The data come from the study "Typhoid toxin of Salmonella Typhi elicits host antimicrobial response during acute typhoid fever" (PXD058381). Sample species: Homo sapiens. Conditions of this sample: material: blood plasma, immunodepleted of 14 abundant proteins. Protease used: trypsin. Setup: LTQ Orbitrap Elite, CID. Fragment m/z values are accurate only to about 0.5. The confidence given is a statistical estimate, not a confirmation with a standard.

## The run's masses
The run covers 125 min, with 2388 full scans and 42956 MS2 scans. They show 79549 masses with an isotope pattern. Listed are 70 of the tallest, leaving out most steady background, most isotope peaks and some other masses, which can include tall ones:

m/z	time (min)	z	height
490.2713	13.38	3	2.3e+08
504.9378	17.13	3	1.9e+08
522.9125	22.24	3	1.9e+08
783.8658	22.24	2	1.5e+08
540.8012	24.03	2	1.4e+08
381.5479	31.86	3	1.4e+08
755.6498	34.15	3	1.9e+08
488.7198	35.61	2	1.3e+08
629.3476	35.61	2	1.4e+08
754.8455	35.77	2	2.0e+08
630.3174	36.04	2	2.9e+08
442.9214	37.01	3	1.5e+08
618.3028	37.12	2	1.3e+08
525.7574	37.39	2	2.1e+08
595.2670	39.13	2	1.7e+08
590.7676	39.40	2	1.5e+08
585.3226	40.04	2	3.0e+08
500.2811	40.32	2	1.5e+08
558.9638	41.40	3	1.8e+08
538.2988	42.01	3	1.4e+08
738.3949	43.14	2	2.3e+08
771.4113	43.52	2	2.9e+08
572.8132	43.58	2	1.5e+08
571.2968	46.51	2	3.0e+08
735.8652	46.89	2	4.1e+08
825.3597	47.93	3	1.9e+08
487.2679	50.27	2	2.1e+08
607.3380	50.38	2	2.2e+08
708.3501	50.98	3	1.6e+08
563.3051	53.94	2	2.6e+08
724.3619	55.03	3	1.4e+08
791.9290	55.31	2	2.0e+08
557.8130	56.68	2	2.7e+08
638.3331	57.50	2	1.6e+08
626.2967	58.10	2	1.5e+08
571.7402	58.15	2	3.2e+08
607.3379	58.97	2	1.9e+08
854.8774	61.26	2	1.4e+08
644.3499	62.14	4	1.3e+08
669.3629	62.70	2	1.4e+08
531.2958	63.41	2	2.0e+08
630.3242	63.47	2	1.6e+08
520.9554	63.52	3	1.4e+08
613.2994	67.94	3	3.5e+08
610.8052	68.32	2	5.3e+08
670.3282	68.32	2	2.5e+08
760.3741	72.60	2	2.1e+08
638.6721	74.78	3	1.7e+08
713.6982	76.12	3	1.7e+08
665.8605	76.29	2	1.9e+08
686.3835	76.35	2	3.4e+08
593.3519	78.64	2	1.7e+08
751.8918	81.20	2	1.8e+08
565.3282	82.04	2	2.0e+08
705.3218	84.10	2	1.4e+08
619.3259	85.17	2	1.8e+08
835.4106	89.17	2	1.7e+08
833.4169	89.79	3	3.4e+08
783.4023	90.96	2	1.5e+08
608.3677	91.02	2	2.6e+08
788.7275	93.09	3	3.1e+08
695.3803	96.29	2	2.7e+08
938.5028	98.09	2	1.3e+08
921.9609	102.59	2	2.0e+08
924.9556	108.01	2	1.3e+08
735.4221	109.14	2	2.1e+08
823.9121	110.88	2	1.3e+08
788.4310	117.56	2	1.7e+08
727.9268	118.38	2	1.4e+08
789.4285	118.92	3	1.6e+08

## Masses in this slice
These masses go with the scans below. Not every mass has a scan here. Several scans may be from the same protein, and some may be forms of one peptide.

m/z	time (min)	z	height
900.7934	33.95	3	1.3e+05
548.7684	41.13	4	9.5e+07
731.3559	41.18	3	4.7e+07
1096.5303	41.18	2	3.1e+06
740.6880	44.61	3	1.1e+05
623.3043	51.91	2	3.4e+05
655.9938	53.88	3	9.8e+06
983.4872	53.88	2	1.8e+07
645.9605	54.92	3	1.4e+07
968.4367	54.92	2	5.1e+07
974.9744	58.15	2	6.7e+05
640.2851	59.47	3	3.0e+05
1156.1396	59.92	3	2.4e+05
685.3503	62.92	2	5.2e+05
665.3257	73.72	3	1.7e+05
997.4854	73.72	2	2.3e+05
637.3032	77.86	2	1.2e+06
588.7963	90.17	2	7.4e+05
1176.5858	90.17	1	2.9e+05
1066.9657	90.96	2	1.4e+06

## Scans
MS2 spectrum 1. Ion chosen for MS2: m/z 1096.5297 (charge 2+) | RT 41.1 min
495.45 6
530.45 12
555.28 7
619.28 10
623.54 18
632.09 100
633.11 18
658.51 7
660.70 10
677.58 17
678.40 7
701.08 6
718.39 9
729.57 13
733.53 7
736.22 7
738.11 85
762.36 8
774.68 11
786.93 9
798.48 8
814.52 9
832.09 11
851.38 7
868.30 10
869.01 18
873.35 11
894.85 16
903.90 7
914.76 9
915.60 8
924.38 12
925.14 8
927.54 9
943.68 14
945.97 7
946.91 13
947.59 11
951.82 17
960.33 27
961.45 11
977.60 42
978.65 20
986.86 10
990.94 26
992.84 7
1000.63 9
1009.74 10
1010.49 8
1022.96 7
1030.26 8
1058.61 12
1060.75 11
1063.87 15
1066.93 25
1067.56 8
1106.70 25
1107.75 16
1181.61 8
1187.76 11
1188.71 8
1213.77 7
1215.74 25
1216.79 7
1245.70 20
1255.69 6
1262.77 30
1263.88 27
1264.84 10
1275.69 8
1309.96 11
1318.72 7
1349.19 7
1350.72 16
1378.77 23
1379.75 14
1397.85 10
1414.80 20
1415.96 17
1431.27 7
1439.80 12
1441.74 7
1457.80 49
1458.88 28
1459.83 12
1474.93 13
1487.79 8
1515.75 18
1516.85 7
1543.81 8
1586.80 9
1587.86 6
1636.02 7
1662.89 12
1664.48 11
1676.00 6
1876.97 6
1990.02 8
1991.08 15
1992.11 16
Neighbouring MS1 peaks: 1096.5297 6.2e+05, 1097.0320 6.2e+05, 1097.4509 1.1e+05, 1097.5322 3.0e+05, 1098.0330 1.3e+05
What each peak is:
y5 530.45
y6 +F 677.58
y7 +H 814.52
y8 +Y 977.60
y9 +E 1106.70
y10 +R 1262.77
y10^2 632.09
y12 +PD 1474.93
y12^2 738.11
y14^2 +ME 868.30
b7 718.39
b11 1215.74
b12 +Y 1378.77
b13 +H 1515.75
b14 +F 1662.89
b14^2 832.09
b18^2 1009.74
y10-NH3 1245.70
y12-NH3 1457.80
a10 1058.61
a12 1350.72
a13 1487.79
a18 1990.02
y6 M+1 678.40
y8 M+1 978.65
y9 M+1 1107.75
b11 M+1 1216.79
y10 M+1 1263.88
b12 M+1 1379.75
y12-NH3 M+1 1458.88
b13 M+1 1516.85
Ranking:
1. IVSSAMEPDREYHFGQAVR (0.99)
From: Complement factor H (CFH, P08603)

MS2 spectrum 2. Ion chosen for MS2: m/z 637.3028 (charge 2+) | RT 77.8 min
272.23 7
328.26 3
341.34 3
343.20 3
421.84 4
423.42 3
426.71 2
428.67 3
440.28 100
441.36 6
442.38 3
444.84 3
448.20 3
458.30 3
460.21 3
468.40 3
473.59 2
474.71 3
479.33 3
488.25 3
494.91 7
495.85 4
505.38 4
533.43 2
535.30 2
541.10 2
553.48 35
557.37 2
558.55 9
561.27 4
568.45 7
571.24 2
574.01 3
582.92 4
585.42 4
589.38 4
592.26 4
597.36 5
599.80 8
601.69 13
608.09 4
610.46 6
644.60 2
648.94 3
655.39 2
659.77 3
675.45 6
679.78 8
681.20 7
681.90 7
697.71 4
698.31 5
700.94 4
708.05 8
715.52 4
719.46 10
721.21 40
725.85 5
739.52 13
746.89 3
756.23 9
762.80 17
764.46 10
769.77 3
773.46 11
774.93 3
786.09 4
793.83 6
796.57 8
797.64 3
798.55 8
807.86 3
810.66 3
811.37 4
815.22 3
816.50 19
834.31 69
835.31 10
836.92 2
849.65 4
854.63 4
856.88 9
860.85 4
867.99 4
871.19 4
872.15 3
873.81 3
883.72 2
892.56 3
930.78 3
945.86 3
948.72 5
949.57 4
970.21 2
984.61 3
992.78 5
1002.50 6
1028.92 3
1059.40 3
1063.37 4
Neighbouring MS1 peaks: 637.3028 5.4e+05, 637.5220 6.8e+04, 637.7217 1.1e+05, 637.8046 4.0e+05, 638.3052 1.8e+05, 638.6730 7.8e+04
What each peak is:
y3 +APR 343.20
y4 +P 440.28
y5 +I 553.48
y6 +W 739.52
y7 +G 796.57
b6 721.21
b7 +I 834.31
b9 +PA 1002.50
b4-H2O 460.21
b7-H2O 816.50
y4 M+1 441.36
y7 M+1 797.64
b7 M+1 835.31
Ranking:
1. [Formyl]-C[Carbamidomethyl]TSTGWIPAPR (0.80)
2. something unlisted (0.20)
From: Complement factor H (CFH, P08603), if the peptide is right

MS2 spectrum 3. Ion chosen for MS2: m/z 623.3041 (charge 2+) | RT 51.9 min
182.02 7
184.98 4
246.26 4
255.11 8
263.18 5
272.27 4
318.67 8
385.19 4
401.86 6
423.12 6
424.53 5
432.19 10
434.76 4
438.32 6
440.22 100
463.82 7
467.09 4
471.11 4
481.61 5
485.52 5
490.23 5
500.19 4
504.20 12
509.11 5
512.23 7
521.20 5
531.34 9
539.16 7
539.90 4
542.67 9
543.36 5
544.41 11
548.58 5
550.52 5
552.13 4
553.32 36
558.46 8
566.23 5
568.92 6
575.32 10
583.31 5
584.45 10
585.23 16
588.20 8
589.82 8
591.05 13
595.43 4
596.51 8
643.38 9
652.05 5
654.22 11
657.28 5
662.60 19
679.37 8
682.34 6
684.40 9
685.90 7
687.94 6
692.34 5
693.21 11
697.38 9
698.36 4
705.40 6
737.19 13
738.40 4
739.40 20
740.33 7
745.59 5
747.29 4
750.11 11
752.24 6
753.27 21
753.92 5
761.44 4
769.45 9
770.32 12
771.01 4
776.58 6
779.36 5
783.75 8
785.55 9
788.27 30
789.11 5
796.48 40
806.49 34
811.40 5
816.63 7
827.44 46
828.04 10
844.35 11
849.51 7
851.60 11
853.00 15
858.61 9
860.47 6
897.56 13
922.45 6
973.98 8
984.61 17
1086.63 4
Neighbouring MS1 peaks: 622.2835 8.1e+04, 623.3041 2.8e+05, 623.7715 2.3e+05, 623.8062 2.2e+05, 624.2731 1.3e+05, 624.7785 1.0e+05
What each peak is:
y2 +PR 272.27
y4 +PA 440.22
y5 +I 553.32
y6 +W 739.40
y7 +G 796.48
y8 +T 897.56
y9 +S 984.61
b6 693.21
b7 +I 806.49
y2-NH3 255.11
b4-H2O 432.19
b7-H2O 788.27
y6 M+1 740.33
b7-H2O M+1 789.11
Ranking:
1. C[Carbamidomethyl]TSTGWIPAPR (0.99)
From: Complement factor H (CFH, P08603)

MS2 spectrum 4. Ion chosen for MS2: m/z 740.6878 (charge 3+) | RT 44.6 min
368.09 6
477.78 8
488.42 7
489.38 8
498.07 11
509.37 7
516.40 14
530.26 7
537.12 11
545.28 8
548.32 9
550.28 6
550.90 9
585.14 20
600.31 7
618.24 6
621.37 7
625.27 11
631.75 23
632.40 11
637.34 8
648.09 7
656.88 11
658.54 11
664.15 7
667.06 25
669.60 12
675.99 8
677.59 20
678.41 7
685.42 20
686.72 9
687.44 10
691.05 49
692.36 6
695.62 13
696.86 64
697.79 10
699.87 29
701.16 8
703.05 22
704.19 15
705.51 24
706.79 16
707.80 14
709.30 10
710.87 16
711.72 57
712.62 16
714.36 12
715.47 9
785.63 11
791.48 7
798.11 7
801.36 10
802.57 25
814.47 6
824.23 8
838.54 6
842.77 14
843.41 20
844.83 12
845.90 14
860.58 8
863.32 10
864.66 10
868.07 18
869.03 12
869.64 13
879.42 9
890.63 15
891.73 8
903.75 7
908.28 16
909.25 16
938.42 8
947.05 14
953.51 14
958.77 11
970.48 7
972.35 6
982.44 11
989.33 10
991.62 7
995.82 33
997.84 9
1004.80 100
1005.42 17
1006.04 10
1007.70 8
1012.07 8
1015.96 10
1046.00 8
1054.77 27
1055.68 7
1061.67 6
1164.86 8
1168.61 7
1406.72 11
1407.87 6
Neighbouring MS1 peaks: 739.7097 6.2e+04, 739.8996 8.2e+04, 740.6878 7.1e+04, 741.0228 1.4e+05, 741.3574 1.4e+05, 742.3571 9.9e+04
Compared with scan 1, this peptide measures about 28.00 Da heavier. Shared peaks include scan 1's y5, y7 and y14^2. Shifted by that mass, divided by the ion's charge: scan 1's b12 to 1406.72, b14^2 to 845.90.
What each peak is:
y5 530.26
y7 +HF 814.47
y8^2 +Y 489.38
y13^2 802.57
y14^2 +M 868.07
y15^2 +A 903.75
y16^2 +S 947.05
y17^2 +S[Formyl] 1004.80
b8 843.41
b12 1406.72
b14^2 +HF 845.90
y10^2 or y16^3 631.75
y17-H2O^2 or y17-NH3^2 995.82
b12 M+1 1407.87
Ranking:
1. IVS[Formyl]SAMEPDREYHFGQAVR (0.75)
2. [Formyl]-IVSSAMEPDREYHFGQAVR (0.10)
3. IVSS[Formyl]AMEPDREYHFGQAVR (0.05)
Too few site-determining ions to place the modification firmly.
From: Complement factor H (CFH, P08603)

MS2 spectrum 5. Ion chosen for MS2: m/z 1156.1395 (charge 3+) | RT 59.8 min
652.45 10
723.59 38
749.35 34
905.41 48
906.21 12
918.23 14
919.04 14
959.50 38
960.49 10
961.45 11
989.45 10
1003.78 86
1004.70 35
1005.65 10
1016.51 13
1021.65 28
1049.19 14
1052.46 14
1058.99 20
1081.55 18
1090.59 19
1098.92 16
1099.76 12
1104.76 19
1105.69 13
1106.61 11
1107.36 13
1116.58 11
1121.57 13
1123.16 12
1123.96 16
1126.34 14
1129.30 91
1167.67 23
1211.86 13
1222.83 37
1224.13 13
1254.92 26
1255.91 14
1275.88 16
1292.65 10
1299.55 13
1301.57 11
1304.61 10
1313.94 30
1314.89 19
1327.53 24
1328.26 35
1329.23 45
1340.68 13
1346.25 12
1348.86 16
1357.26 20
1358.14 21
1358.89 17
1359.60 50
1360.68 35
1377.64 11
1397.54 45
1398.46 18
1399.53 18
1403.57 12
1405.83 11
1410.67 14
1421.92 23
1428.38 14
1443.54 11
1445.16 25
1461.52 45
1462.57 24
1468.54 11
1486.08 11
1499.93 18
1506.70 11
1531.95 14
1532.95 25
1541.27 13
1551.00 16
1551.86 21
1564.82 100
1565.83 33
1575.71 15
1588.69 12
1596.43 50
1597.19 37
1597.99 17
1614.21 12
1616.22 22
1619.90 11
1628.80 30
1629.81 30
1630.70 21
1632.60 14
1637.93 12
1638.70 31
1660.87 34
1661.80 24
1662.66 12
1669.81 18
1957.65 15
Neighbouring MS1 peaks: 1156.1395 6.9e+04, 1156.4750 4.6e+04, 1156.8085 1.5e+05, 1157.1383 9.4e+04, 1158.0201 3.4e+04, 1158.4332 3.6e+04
What each peak is:
y5 652.45
y6 +P 749.35
y8 +PL 959.50
y10 +WR 1301.57
y12^2 +SG 723.59
y17^2 1003.78
y22^2 1275.88
y23^2 +Y 1357.26
y23^3 905.41
y24^2 +E 1421.92
b12 1461.52
b21^2 1254.92
b23^2 +PL 1359.60
b27^2 1596.43
b28^2 +E 1660.87
y11-H2O 1340.68
b12-H2O 1443.54
y26^3 or b26^3 1021.65
y20^2 or b20-H2O^2 1167.67
y26^2 or b26^2 1531.95
y8 M+1 960.49
b12 M+1 1462.57
Ranking:
1. C[Pyro-carbamidomethyl]NM[Oxidation]GYEYSERGDAVC[Carbamidomethyl]TESGWRPLPSC[Carbamidomethyl]EEK (0.70)
2. something unlisted (0.30)
From: Complement factor H (CFH, P08603), if the peptide is right

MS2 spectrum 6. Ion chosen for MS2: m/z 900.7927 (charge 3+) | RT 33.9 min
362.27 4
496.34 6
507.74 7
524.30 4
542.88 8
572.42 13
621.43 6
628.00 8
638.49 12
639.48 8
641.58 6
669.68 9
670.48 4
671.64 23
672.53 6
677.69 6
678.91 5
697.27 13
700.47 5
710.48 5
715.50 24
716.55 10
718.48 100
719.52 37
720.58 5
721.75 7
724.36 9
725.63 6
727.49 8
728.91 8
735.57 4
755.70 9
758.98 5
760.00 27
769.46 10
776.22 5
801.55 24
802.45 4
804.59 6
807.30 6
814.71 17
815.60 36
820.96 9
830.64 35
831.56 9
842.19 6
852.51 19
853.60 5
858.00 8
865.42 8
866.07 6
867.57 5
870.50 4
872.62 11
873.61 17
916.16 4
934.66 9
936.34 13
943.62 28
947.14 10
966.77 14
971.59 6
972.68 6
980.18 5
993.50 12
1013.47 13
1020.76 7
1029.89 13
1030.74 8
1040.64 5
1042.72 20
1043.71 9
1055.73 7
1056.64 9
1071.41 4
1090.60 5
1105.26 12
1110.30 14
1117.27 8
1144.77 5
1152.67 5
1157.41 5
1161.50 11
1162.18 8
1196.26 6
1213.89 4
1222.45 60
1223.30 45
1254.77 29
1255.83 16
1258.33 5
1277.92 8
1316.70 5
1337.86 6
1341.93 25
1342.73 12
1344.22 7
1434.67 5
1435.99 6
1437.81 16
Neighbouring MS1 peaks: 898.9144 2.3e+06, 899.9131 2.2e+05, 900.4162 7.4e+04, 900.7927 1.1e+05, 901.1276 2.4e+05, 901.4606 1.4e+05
What each peak is:
y3 +SQK 362.27
y5 +PI 572.42
y9 943.62
y10 +V 1042.72
y12 +PD 1254.77
y12^2 628.00
y13 +S 1341.93
y13^2 671.64
y14^2 +K 735.57
y15^2 +C[Carbamidomethyl] 815.60
y18^2 +EIS 980.18
y19^2 +V 1029.89
y22^2 +PKC[Carbamidomethyl] 1222.45
b16^2 936.34
b14-H2O^2 820.96
y10 M+1 1043.71
y12 M+1 1255.83
Ranking:
1. EKPKC[Carbamidomethyl]VEISC[Carbamidomethyl]KSPDVINGSPISQK (0.99)
From: Complement factor H (CFH, P08603)

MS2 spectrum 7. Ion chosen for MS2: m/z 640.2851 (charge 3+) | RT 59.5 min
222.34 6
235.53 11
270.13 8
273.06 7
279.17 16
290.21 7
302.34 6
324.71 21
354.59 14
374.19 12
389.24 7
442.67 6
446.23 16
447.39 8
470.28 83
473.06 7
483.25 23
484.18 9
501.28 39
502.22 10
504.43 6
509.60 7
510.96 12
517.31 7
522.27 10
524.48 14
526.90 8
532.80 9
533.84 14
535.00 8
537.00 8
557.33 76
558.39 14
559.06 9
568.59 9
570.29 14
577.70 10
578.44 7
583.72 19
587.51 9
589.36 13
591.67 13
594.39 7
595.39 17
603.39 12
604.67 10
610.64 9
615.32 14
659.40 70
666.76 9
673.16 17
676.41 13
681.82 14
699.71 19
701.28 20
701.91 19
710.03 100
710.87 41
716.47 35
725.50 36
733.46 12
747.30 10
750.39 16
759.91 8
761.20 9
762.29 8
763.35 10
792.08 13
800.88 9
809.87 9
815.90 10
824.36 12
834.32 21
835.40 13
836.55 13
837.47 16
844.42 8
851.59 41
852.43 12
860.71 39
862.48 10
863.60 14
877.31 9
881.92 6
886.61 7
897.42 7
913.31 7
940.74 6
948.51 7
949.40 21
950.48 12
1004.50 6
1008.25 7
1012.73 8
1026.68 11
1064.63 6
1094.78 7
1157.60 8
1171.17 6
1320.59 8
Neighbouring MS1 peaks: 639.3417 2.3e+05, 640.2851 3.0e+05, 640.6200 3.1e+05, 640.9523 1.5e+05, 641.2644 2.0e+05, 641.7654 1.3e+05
What each peak is:
y4 470.28
y5 +S 557.33
y5^2 279.17
y8 +N[Ammonia-loss]GW 897.42
y10 +ME 1157.60
y11^2 +C[Carbamidomethyl] 659.40
y12^2 +T 710.03
y14^2 +TV 809.87
y15^2 +T 860.71
b5 501.28
b12^2 681.82
b13^2 +S 725.50
b15^2 +PT 824.36
y15-H2O^2 851.59
b5-H2O 483.25
b9-H2O 1004.50
b13-H2O^2 716.47
a3 273.06
b5-H2O M+1 484.18
b5 M+1 502.22
y5 M+1 558.39
Ranking:
1. AQTTVTC[Carbamidomethyl]MEN[Ammonia-loss]GWSPTPR (0.70)
2. something unlisted (0.30)
From: Complement factor H (CFH, P08603), if the peptide is right

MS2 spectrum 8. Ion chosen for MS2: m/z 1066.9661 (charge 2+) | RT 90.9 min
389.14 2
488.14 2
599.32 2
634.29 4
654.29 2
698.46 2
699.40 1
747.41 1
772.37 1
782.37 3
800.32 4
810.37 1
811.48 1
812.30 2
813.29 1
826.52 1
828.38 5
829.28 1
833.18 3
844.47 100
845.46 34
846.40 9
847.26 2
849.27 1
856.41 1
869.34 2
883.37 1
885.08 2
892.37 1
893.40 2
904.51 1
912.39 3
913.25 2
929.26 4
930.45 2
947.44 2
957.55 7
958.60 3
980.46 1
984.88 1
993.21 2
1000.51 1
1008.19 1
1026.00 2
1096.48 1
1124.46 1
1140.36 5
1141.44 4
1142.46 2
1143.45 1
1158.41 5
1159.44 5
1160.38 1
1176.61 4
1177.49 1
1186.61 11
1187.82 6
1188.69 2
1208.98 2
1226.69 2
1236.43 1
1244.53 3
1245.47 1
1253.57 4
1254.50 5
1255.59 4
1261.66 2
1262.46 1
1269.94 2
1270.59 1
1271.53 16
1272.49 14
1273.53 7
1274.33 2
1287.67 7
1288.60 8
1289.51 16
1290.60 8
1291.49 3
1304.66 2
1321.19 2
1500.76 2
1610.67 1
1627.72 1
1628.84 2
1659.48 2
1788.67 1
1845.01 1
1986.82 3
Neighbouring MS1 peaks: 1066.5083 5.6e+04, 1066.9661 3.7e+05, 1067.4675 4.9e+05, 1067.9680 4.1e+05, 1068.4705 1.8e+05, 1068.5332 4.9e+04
What each peak is:
y5 634.29
y7 +PI 844.47
y8 +I 957.55
y10 +ND 1186.61
y11 +T 1287.67
b8 947.44
b11 +NDI 1289.51
b4-H2O 488.14
b7-H2O 828.38
b8-H2O 929.26
b10-H2O 1158.41
b11-H2O 1271.53
b7-H2O M+1 829.28
y7 M+1 845.46
b8-H2O M+1 930.45
y8 M+1 958.60
b11 M+1 1290.60
Ranking:
1. EC[Carbamidomethyl]DTD[Dehydrated]GWTNDIPIC[Carbamidomethyl]EVVK (0.50)
2. EC[Carbamidomethyl]D[Dehydrated]TDGWTNDIPIC[Carbamidomethyl]EVVK (0.20)
3. EC[Carbamidomethyl]DT[Dehydrated]DGWTNDIPIC[Carbamidomethyl]EVVK (0.10)
4. E[Dehydrated]C[Carbamidomethyl]DTDGWTNDIPIC[Carbamidomethyl]EVVK (0.10)
Too few site-determining ions to place the modification firmly.
From: Complement factor H (CFH, P08603)

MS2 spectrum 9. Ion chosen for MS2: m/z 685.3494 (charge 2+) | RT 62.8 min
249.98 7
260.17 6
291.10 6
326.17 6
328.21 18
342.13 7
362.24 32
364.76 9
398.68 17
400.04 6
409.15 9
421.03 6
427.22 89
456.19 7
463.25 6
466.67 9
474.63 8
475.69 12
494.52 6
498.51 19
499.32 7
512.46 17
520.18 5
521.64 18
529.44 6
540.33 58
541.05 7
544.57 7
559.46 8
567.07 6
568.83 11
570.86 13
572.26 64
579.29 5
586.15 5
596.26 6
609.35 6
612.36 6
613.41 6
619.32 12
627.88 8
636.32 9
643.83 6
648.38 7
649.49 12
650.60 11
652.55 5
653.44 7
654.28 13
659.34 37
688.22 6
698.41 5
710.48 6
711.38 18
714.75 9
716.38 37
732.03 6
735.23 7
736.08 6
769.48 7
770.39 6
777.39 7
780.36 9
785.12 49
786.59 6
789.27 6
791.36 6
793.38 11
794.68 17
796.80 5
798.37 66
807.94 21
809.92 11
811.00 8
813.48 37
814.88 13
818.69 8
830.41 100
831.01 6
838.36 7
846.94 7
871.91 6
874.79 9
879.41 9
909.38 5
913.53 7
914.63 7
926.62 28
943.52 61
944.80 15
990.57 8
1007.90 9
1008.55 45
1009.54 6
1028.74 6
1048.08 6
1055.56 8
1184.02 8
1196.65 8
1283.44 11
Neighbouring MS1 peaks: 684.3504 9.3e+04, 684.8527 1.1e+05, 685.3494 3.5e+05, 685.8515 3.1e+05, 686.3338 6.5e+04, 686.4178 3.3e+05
Relative to scan 6, this peptide measures about 1330.67 Da lighter. Shared peaks include that scan's y3, y5, y9 and y12^2.
What each peak is:
y3 +SQK 362.24
y5 +PI 572.26
y6 +S 659.34
y7 +G 716.38
y8 +N 830.41
y9 +I 943.52
y11^2 +DV 579.29
y12^2 +P 627.88
b3 +[Formyl]-SPD 328.21
b4 +V 427.22
b5 +I 540.33
b6 +N 654.28
b7 +G 711.38
b8 +S 798.37
b10 +PI 1008.55
y7-H2O 698.41
b4-H2O 409.15
b6-H2O 636.32
b8-H2O 780.36
b10-H2O 990.57
b10 M+1 1009.54
Ranking:
1. [Formyl]-SPDVINGSPISQK (0.90)
From: Complement factor H (CFH, P08603)

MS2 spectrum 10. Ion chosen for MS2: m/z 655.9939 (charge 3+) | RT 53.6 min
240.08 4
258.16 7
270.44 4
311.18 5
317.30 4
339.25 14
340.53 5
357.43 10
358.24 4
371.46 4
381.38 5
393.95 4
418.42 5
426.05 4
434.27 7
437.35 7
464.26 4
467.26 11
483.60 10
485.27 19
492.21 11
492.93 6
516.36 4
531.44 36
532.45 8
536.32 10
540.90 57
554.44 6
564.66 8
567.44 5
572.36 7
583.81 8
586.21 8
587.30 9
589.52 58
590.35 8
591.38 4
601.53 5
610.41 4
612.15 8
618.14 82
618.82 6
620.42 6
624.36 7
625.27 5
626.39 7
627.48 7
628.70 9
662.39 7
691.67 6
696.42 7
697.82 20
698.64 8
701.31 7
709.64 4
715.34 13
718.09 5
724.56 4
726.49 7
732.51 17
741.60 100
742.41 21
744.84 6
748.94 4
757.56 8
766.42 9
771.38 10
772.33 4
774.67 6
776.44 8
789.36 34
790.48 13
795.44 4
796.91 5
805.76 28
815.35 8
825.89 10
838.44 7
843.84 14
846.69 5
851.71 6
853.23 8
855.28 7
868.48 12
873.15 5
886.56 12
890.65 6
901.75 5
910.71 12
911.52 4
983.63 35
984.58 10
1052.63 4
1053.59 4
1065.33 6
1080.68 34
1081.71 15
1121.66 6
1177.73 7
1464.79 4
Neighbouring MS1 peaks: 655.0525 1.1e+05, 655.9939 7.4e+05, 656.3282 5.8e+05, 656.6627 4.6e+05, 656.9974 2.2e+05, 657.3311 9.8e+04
What each peak is:
y5 531.44
y7 +LL 757.56
y9 +PE 983.63
y11 +PP 1177.73
y11^2 589.52
y12^2 +G 618.14
y13^2 +C[Carbamidomethyl] 697.82
y14^2 +S 741.60
y15^2 +Q 805.76
y16^2 +V 855.28
b2 +EQ 258.16
b3 +V 357.43
b4 +Q 485.27
b5 +S 572.36
b7 +C[Carbamidomethyl]G 789.36
y6-NH3 627.48
b3-H2O 339.25
b4-H2O 467.26
b5-H2O 554.44
b6-NH3 715.34
b7-H2O 771.38
b14-H2O^2 766.42
b9-H2O^2 or y9-H2O^2 483.60
b9^2 or y9^2 492.21
y10^2 or b10^2 540.90
b6 or y14-H2O^2 732.51
b8-H2O or y8-H2O 868.48
y8 or b8 886.56
y10 or b10 1080.68
y5 M+1 532.45
b7 M+1 790.48
y9 M+1 984.58
Ranking:
1. EQVQSC[Carbamidomethyl]GPPPELLNGNVK (0.99)
From: Complement factor H (CFH, P08603)

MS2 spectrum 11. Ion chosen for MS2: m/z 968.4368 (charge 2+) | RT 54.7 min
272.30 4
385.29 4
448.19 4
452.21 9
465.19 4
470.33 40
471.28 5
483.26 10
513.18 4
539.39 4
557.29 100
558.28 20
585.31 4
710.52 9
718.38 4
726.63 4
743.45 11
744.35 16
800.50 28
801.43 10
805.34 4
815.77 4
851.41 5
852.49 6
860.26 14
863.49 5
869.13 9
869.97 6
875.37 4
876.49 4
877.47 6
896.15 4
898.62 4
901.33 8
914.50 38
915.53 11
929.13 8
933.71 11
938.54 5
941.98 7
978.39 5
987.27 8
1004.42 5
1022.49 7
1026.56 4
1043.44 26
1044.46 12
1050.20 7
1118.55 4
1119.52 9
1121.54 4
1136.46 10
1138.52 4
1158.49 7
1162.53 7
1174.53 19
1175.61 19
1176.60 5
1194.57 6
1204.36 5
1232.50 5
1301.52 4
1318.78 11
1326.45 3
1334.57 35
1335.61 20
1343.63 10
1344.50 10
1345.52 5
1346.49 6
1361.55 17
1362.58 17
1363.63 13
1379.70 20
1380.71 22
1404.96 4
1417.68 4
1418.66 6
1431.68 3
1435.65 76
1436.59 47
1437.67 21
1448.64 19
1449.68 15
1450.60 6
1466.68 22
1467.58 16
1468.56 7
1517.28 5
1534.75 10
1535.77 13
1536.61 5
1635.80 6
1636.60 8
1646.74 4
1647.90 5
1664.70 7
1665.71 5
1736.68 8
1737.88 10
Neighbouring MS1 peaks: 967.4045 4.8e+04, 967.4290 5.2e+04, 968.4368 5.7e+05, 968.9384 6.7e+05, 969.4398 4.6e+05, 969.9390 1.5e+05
What each peak is:
y2 +PR 272.30
y4 +PT 470.33
y5 +S 557.29
y6 +W 743.45
y7 +G 800.50
y8 +N 914.50
y9 +E 1043.44
y10 +M 1174.53
y11 +C[Carbamidomethyl] 1334.57
y12 +T 1435.65
y12^2 718.38
y13 +V 1534.75
y14 +T 1635.80
y15^2 +T 869.13
b9 1022.49
b10 +N 1136.46
b12 +GW 1379.70
b13 +S 1466.68
b15 +PT 1664.70
y4-H2O 452.21
y5-H2O 539.39
y9-NH3 1026.56
y12-H2O 1417.68
y12-NH3 1418.66
b4-NH3 385.29
b5-H2O 483.26
b6-NH3 585.31
b7-H2O 744.35
b8-H2O 875.37
b9-H2O 1004.42
b10-H2O 1118.55
b10-NH3 1119.52
b11-H2O 1175.61
b12-H2O 1361.55
b13-H2O 1448.64
b15-H2O 1646.74
y4 M+1 471.28
y5 M+1 558.28
y7 M+1 801.43
y8 M+1 915.53
y9 M+1 1044.46
y11 M+1 1335.61
y12 M+1 1436.59
b13-H2O M+1 1449.68
b13 M+1 1467.58
b15 M+1 1665.71
Ranking:
1. AQTTVTC[Carbamidomethyl]MENGWSPTPR (0.99)
From: Complement factor H (CFH, P08603)

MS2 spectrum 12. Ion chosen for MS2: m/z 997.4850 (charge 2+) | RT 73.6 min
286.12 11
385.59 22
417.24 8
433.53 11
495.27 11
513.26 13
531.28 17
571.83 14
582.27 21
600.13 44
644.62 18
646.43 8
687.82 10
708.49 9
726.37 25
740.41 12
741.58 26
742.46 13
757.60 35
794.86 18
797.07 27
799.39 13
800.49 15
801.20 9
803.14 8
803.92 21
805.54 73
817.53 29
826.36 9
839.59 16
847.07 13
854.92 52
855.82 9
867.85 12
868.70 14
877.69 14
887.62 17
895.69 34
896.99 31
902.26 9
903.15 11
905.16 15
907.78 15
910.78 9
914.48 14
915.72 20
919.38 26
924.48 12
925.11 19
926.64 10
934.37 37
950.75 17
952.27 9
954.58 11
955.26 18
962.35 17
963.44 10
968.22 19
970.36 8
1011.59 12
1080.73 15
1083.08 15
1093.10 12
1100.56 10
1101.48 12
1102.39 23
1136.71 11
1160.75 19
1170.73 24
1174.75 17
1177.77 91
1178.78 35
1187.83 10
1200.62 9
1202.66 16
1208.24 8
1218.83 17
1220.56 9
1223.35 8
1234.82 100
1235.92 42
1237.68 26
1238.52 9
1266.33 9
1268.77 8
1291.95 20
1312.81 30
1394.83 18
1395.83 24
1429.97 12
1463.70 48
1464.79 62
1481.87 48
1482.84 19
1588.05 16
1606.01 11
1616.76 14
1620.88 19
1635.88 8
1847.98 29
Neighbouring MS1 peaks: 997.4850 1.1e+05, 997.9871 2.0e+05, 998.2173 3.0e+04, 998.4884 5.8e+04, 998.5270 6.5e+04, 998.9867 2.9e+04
Compared with scan 10, this peptide measures about 28.00 Da heavier. Recurring here: scan 10's y5, y7, y11, y14^2, y15^2 and y16^2. Moved by the same mass: that scan's b2 to 286.12, b4 to 513.26, b7 to 817.53.
What each peak is:
y4 417.24
y5 +N 531.28
y6 +L 644.62
y7 +L 757.60
y10 +PPE 1080.73
y11 +P 1177.77
y12 +G 1234.82
y13 +C[Carbamidomethyl] 1394.83
y14 +S 1481.87
y14^2 741.58
y15^2 +Q 805.54
y16^2 +V 854.92
b2 +[Formyl]-EQ 286.12
b4 +VQ 513.26
b7 +SC[Carbamidomethyl]G 817.53
b8 +P 914.48
b9 +P 1011.59
b11 +PE 1237.68
b13 +LL 1463.70
b17 1847.98
y11-NH3 1160.75
y14-NH3 1464.79
b4-H2O 495.27
b5-H2O 582.27
b7-H2O 799.39
b7-NH3 800.49
b11-NH3 1220.56
b15-H2O 1616.76
y11 M+1 1178.78
y12 M+1 1235.92
b11 M+1 1238.52
y14 M+1 1482.84
Ranking:
1. [Formyl]-EQVQSC[Carbamidomethyl]GPPPELLNGNVK (0.85)
2. something unlisted (0.15)
From: Complement factor H (CFH, P08603)

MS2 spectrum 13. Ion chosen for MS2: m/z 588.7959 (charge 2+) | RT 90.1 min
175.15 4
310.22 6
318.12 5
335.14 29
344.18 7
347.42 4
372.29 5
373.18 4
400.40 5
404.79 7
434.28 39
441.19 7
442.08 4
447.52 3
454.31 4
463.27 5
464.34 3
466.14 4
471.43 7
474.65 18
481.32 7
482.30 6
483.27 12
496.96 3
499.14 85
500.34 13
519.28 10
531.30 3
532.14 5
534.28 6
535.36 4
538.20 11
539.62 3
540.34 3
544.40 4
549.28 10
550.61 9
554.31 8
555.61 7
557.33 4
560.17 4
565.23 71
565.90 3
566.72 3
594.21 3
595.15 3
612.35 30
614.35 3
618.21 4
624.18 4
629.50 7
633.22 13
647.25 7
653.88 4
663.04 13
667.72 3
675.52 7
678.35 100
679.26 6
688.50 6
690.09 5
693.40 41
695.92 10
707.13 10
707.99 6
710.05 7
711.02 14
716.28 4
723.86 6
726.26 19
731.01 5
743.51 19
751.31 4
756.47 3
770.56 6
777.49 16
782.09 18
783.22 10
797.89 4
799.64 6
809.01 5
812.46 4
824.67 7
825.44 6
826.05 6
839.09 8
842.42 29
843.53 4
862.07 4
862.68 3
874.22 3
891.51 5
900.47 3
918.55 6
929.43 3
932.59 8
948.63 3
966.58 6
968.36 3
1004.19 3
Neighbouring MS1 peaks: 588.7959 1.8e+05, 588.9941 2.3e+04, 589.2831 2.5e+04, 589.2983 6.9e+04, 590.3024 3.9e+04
What each peak is:
y1 +R 175.15
y2 +C[Carbamidomethyl] 335.14
y3 +V 434.28
y4 +M 565.23
y5 +I 678.35
y6 +V 777.49
y7 +N 891.51
y8^2 +G 474.65
b5 499.14
b6 +I 612.35
b7 +M 743.51
b8 +V 842.42
y2-NH3 318.12
b5-H2O 481.32
b7-NH3 726.26
b5 M+1 500.34
y5 M+1 679.26
b8 M+1 843.53
Ranking:
1. [Formyl]-SLGNVIMVC[Carbamidomethyl]R (0.85)
2. something unlisted (0.15)
From: Complement factor H (CFH, P08603)

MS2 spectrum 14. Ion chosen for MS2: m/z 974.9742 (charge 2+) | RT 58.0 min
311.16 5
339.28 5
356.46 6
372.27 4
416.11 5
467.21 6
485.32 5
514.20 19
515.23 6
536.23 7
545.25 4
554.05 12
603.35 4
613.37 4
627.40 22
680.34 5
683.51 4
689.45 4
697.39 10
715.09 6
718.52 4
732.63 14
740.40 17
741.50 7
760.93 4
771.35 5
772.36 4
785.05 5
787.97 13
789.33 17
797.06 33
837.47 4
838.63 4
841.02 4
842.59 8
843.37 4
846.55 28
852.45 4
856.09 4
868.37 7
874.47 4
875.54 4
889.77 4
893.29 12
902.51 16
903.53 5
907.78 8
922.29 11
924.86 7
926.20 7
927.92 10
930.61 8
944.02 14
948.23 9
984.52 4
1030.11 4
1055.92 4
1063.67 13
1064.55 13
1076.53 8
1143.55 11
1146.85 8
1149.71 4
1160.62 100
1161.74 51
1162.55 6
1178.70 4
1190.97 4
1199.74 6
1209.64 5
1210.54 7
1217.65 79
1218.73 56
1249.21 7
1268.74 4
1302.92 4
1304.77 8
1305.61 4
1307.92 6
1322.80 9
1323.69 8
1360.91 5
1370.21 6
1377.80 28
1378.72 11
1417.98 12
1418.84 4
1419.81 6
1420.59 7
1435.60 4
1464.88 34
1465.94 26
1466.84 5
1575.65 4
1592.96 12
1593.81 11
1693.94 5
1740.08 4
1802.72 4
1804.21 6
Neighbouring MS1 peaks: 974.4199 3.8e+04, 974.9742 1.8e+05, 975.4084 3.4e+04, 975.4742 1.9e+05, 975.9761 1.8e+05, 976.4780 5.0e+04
What each peak is:
y5 514.20
y6 +L 627.40
y7 +L 740.40
y10 +PPE 1063.67
y11 +P 1160.62
y12 +G 1217.65
y13 +C[Carbamidomethyl] 1377.80
y13^2 689.45
y14 +S 1464.88
y15 +Q 1592.96
y15^2 797.06
y16^2 +V 846.55
b4 485.32
b7 +SC[Carbamidomethyl]G 789.33
b11 1209.64
b12 +L 1322.80
b13 +L 1435.60
y8-NH3 852.45
y11-NH3 1143.55
y12-H2O 1199.74
y15-H2O^2 787.97
b3-H2O 339.28
b4-H2O 467.21
b7-H2O 771.35
b8-H2O 868.37
b12-H2O 1304.77
b6 or y14^2 732.63
y5 M+1 515.23
y7 M+1 741.50
y11 M+1 1161.74
y12 M+1 1218.73
b12 M+1 1323.69
y13 M+1 1378.72
y14 M+1 1465.94
y15 M+1 1593.81
Ranking:
1. EQVQSC[Carbamidomethyl]GPPPELLNGN[Ammonia-loss]VK (0.35)
2. EQVQSC[Carbamidomethyl]GPPPELLN[Ammonia-loss]GNVK (0.35)
3. something unlisted (0.30)
Too few site-determining ions to place the modification firmly.
From: Complement factor H (CFH, P08603), if the peptide is right

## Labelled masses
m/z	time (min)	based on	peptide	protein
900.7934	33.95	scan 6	EKPKC[Carbamidomethyl]VEISC[Carbamidomethyl]KSPDVINGSPISQK	CFH
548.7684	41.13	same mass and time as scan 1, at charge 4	IVSSAMEPDREYHFGQAVR	CFH
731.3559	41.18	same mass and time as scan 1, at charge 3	IVSSAMEPDREYHFGQAVR	CFH
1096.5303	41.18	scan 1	IVSSAMEPDREYHFGQAVR	CFH
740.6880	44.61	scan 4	IVS[Formyl]SAMEPDREYHFGQAVR (site uncertain)	CFH
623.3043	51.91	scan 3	C[Carbamidomethyl]TSTGWIPAPR	CFH
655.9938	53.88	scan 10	EQVQSC[Carbamidomethyl]GPPPELLNGNVK	CFH
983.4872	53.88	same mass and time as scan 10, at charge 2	EQVQSC[Carbamidomethyl]GPPPELLNGNVK	CFH
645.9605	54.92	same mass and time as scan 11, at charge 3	AQTTVTC[Carbamidomethyl]MENGWSPTPR	CFH
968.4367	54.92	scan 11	AQTTVTC[Carbamidomethyl]MENGWSPTPR	CFH
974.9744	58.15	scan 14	EQVQSC[Carbamidomethyl]GPPPELLNGN[Ammonia-loss]VK (only a guess)	CFH, if the peptide is right
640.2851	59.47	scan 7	AQTTVTC[Carbamidomethyl]MEN[Ammonia-loss]GWSPTPR (uncertain)	CFH, if the peptide is right
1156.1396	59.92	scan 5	C[Pyro-carbamidomethyl]NM[Oxidation]GYEYSERGDAVC[Carbamidomethyl]TESGWRPLPSC[Carbamidomethyl]EEK (uncertain)	CFH, if the peptide is right
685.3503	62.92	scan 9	[Formyl]-SPDVINGSPISQK	CFH
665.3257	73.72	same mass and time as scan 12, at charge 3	[Formyl]-EQVQSC[Carbamidomethyl]GPPPELLNGNVK	CFH
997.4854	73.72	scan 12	[Formyl]-EQVQSC[Carbamidomethyl]GPPPELLNGNVK	CFH
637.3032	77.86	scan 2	[Formyl]-C[Carbamidomethyl]TSTGWIPAPR (uncertain)	CFH, if the peptide is right
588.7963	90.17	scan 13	[Formyl]-SLGNVIMVC[Carbamidomethyl]R	CFH
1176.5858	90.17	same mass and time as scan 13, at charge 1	[Formyl]-SLGNVIMVC[Carbamidomethyl]R	CFH
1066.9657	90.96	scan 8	EC[Carbamidomethyl]DTD[Dehydrated]GWTNDIPIC[Carbamidomethyl]EVVK (site uncertain)	CFH

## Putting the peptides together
- Scans 1, 3, 4, 6, 8, 9, 10, 11, 12 and 13: 8 peptides of Complement factor H (CFH, P08603). These scans cover residues 58-67, 128-145, 157-175, 201-224, 309-319, 425-441 and 625-642 of its 1231 residues. Scans 2, 5, 7 and 14 may belong here too.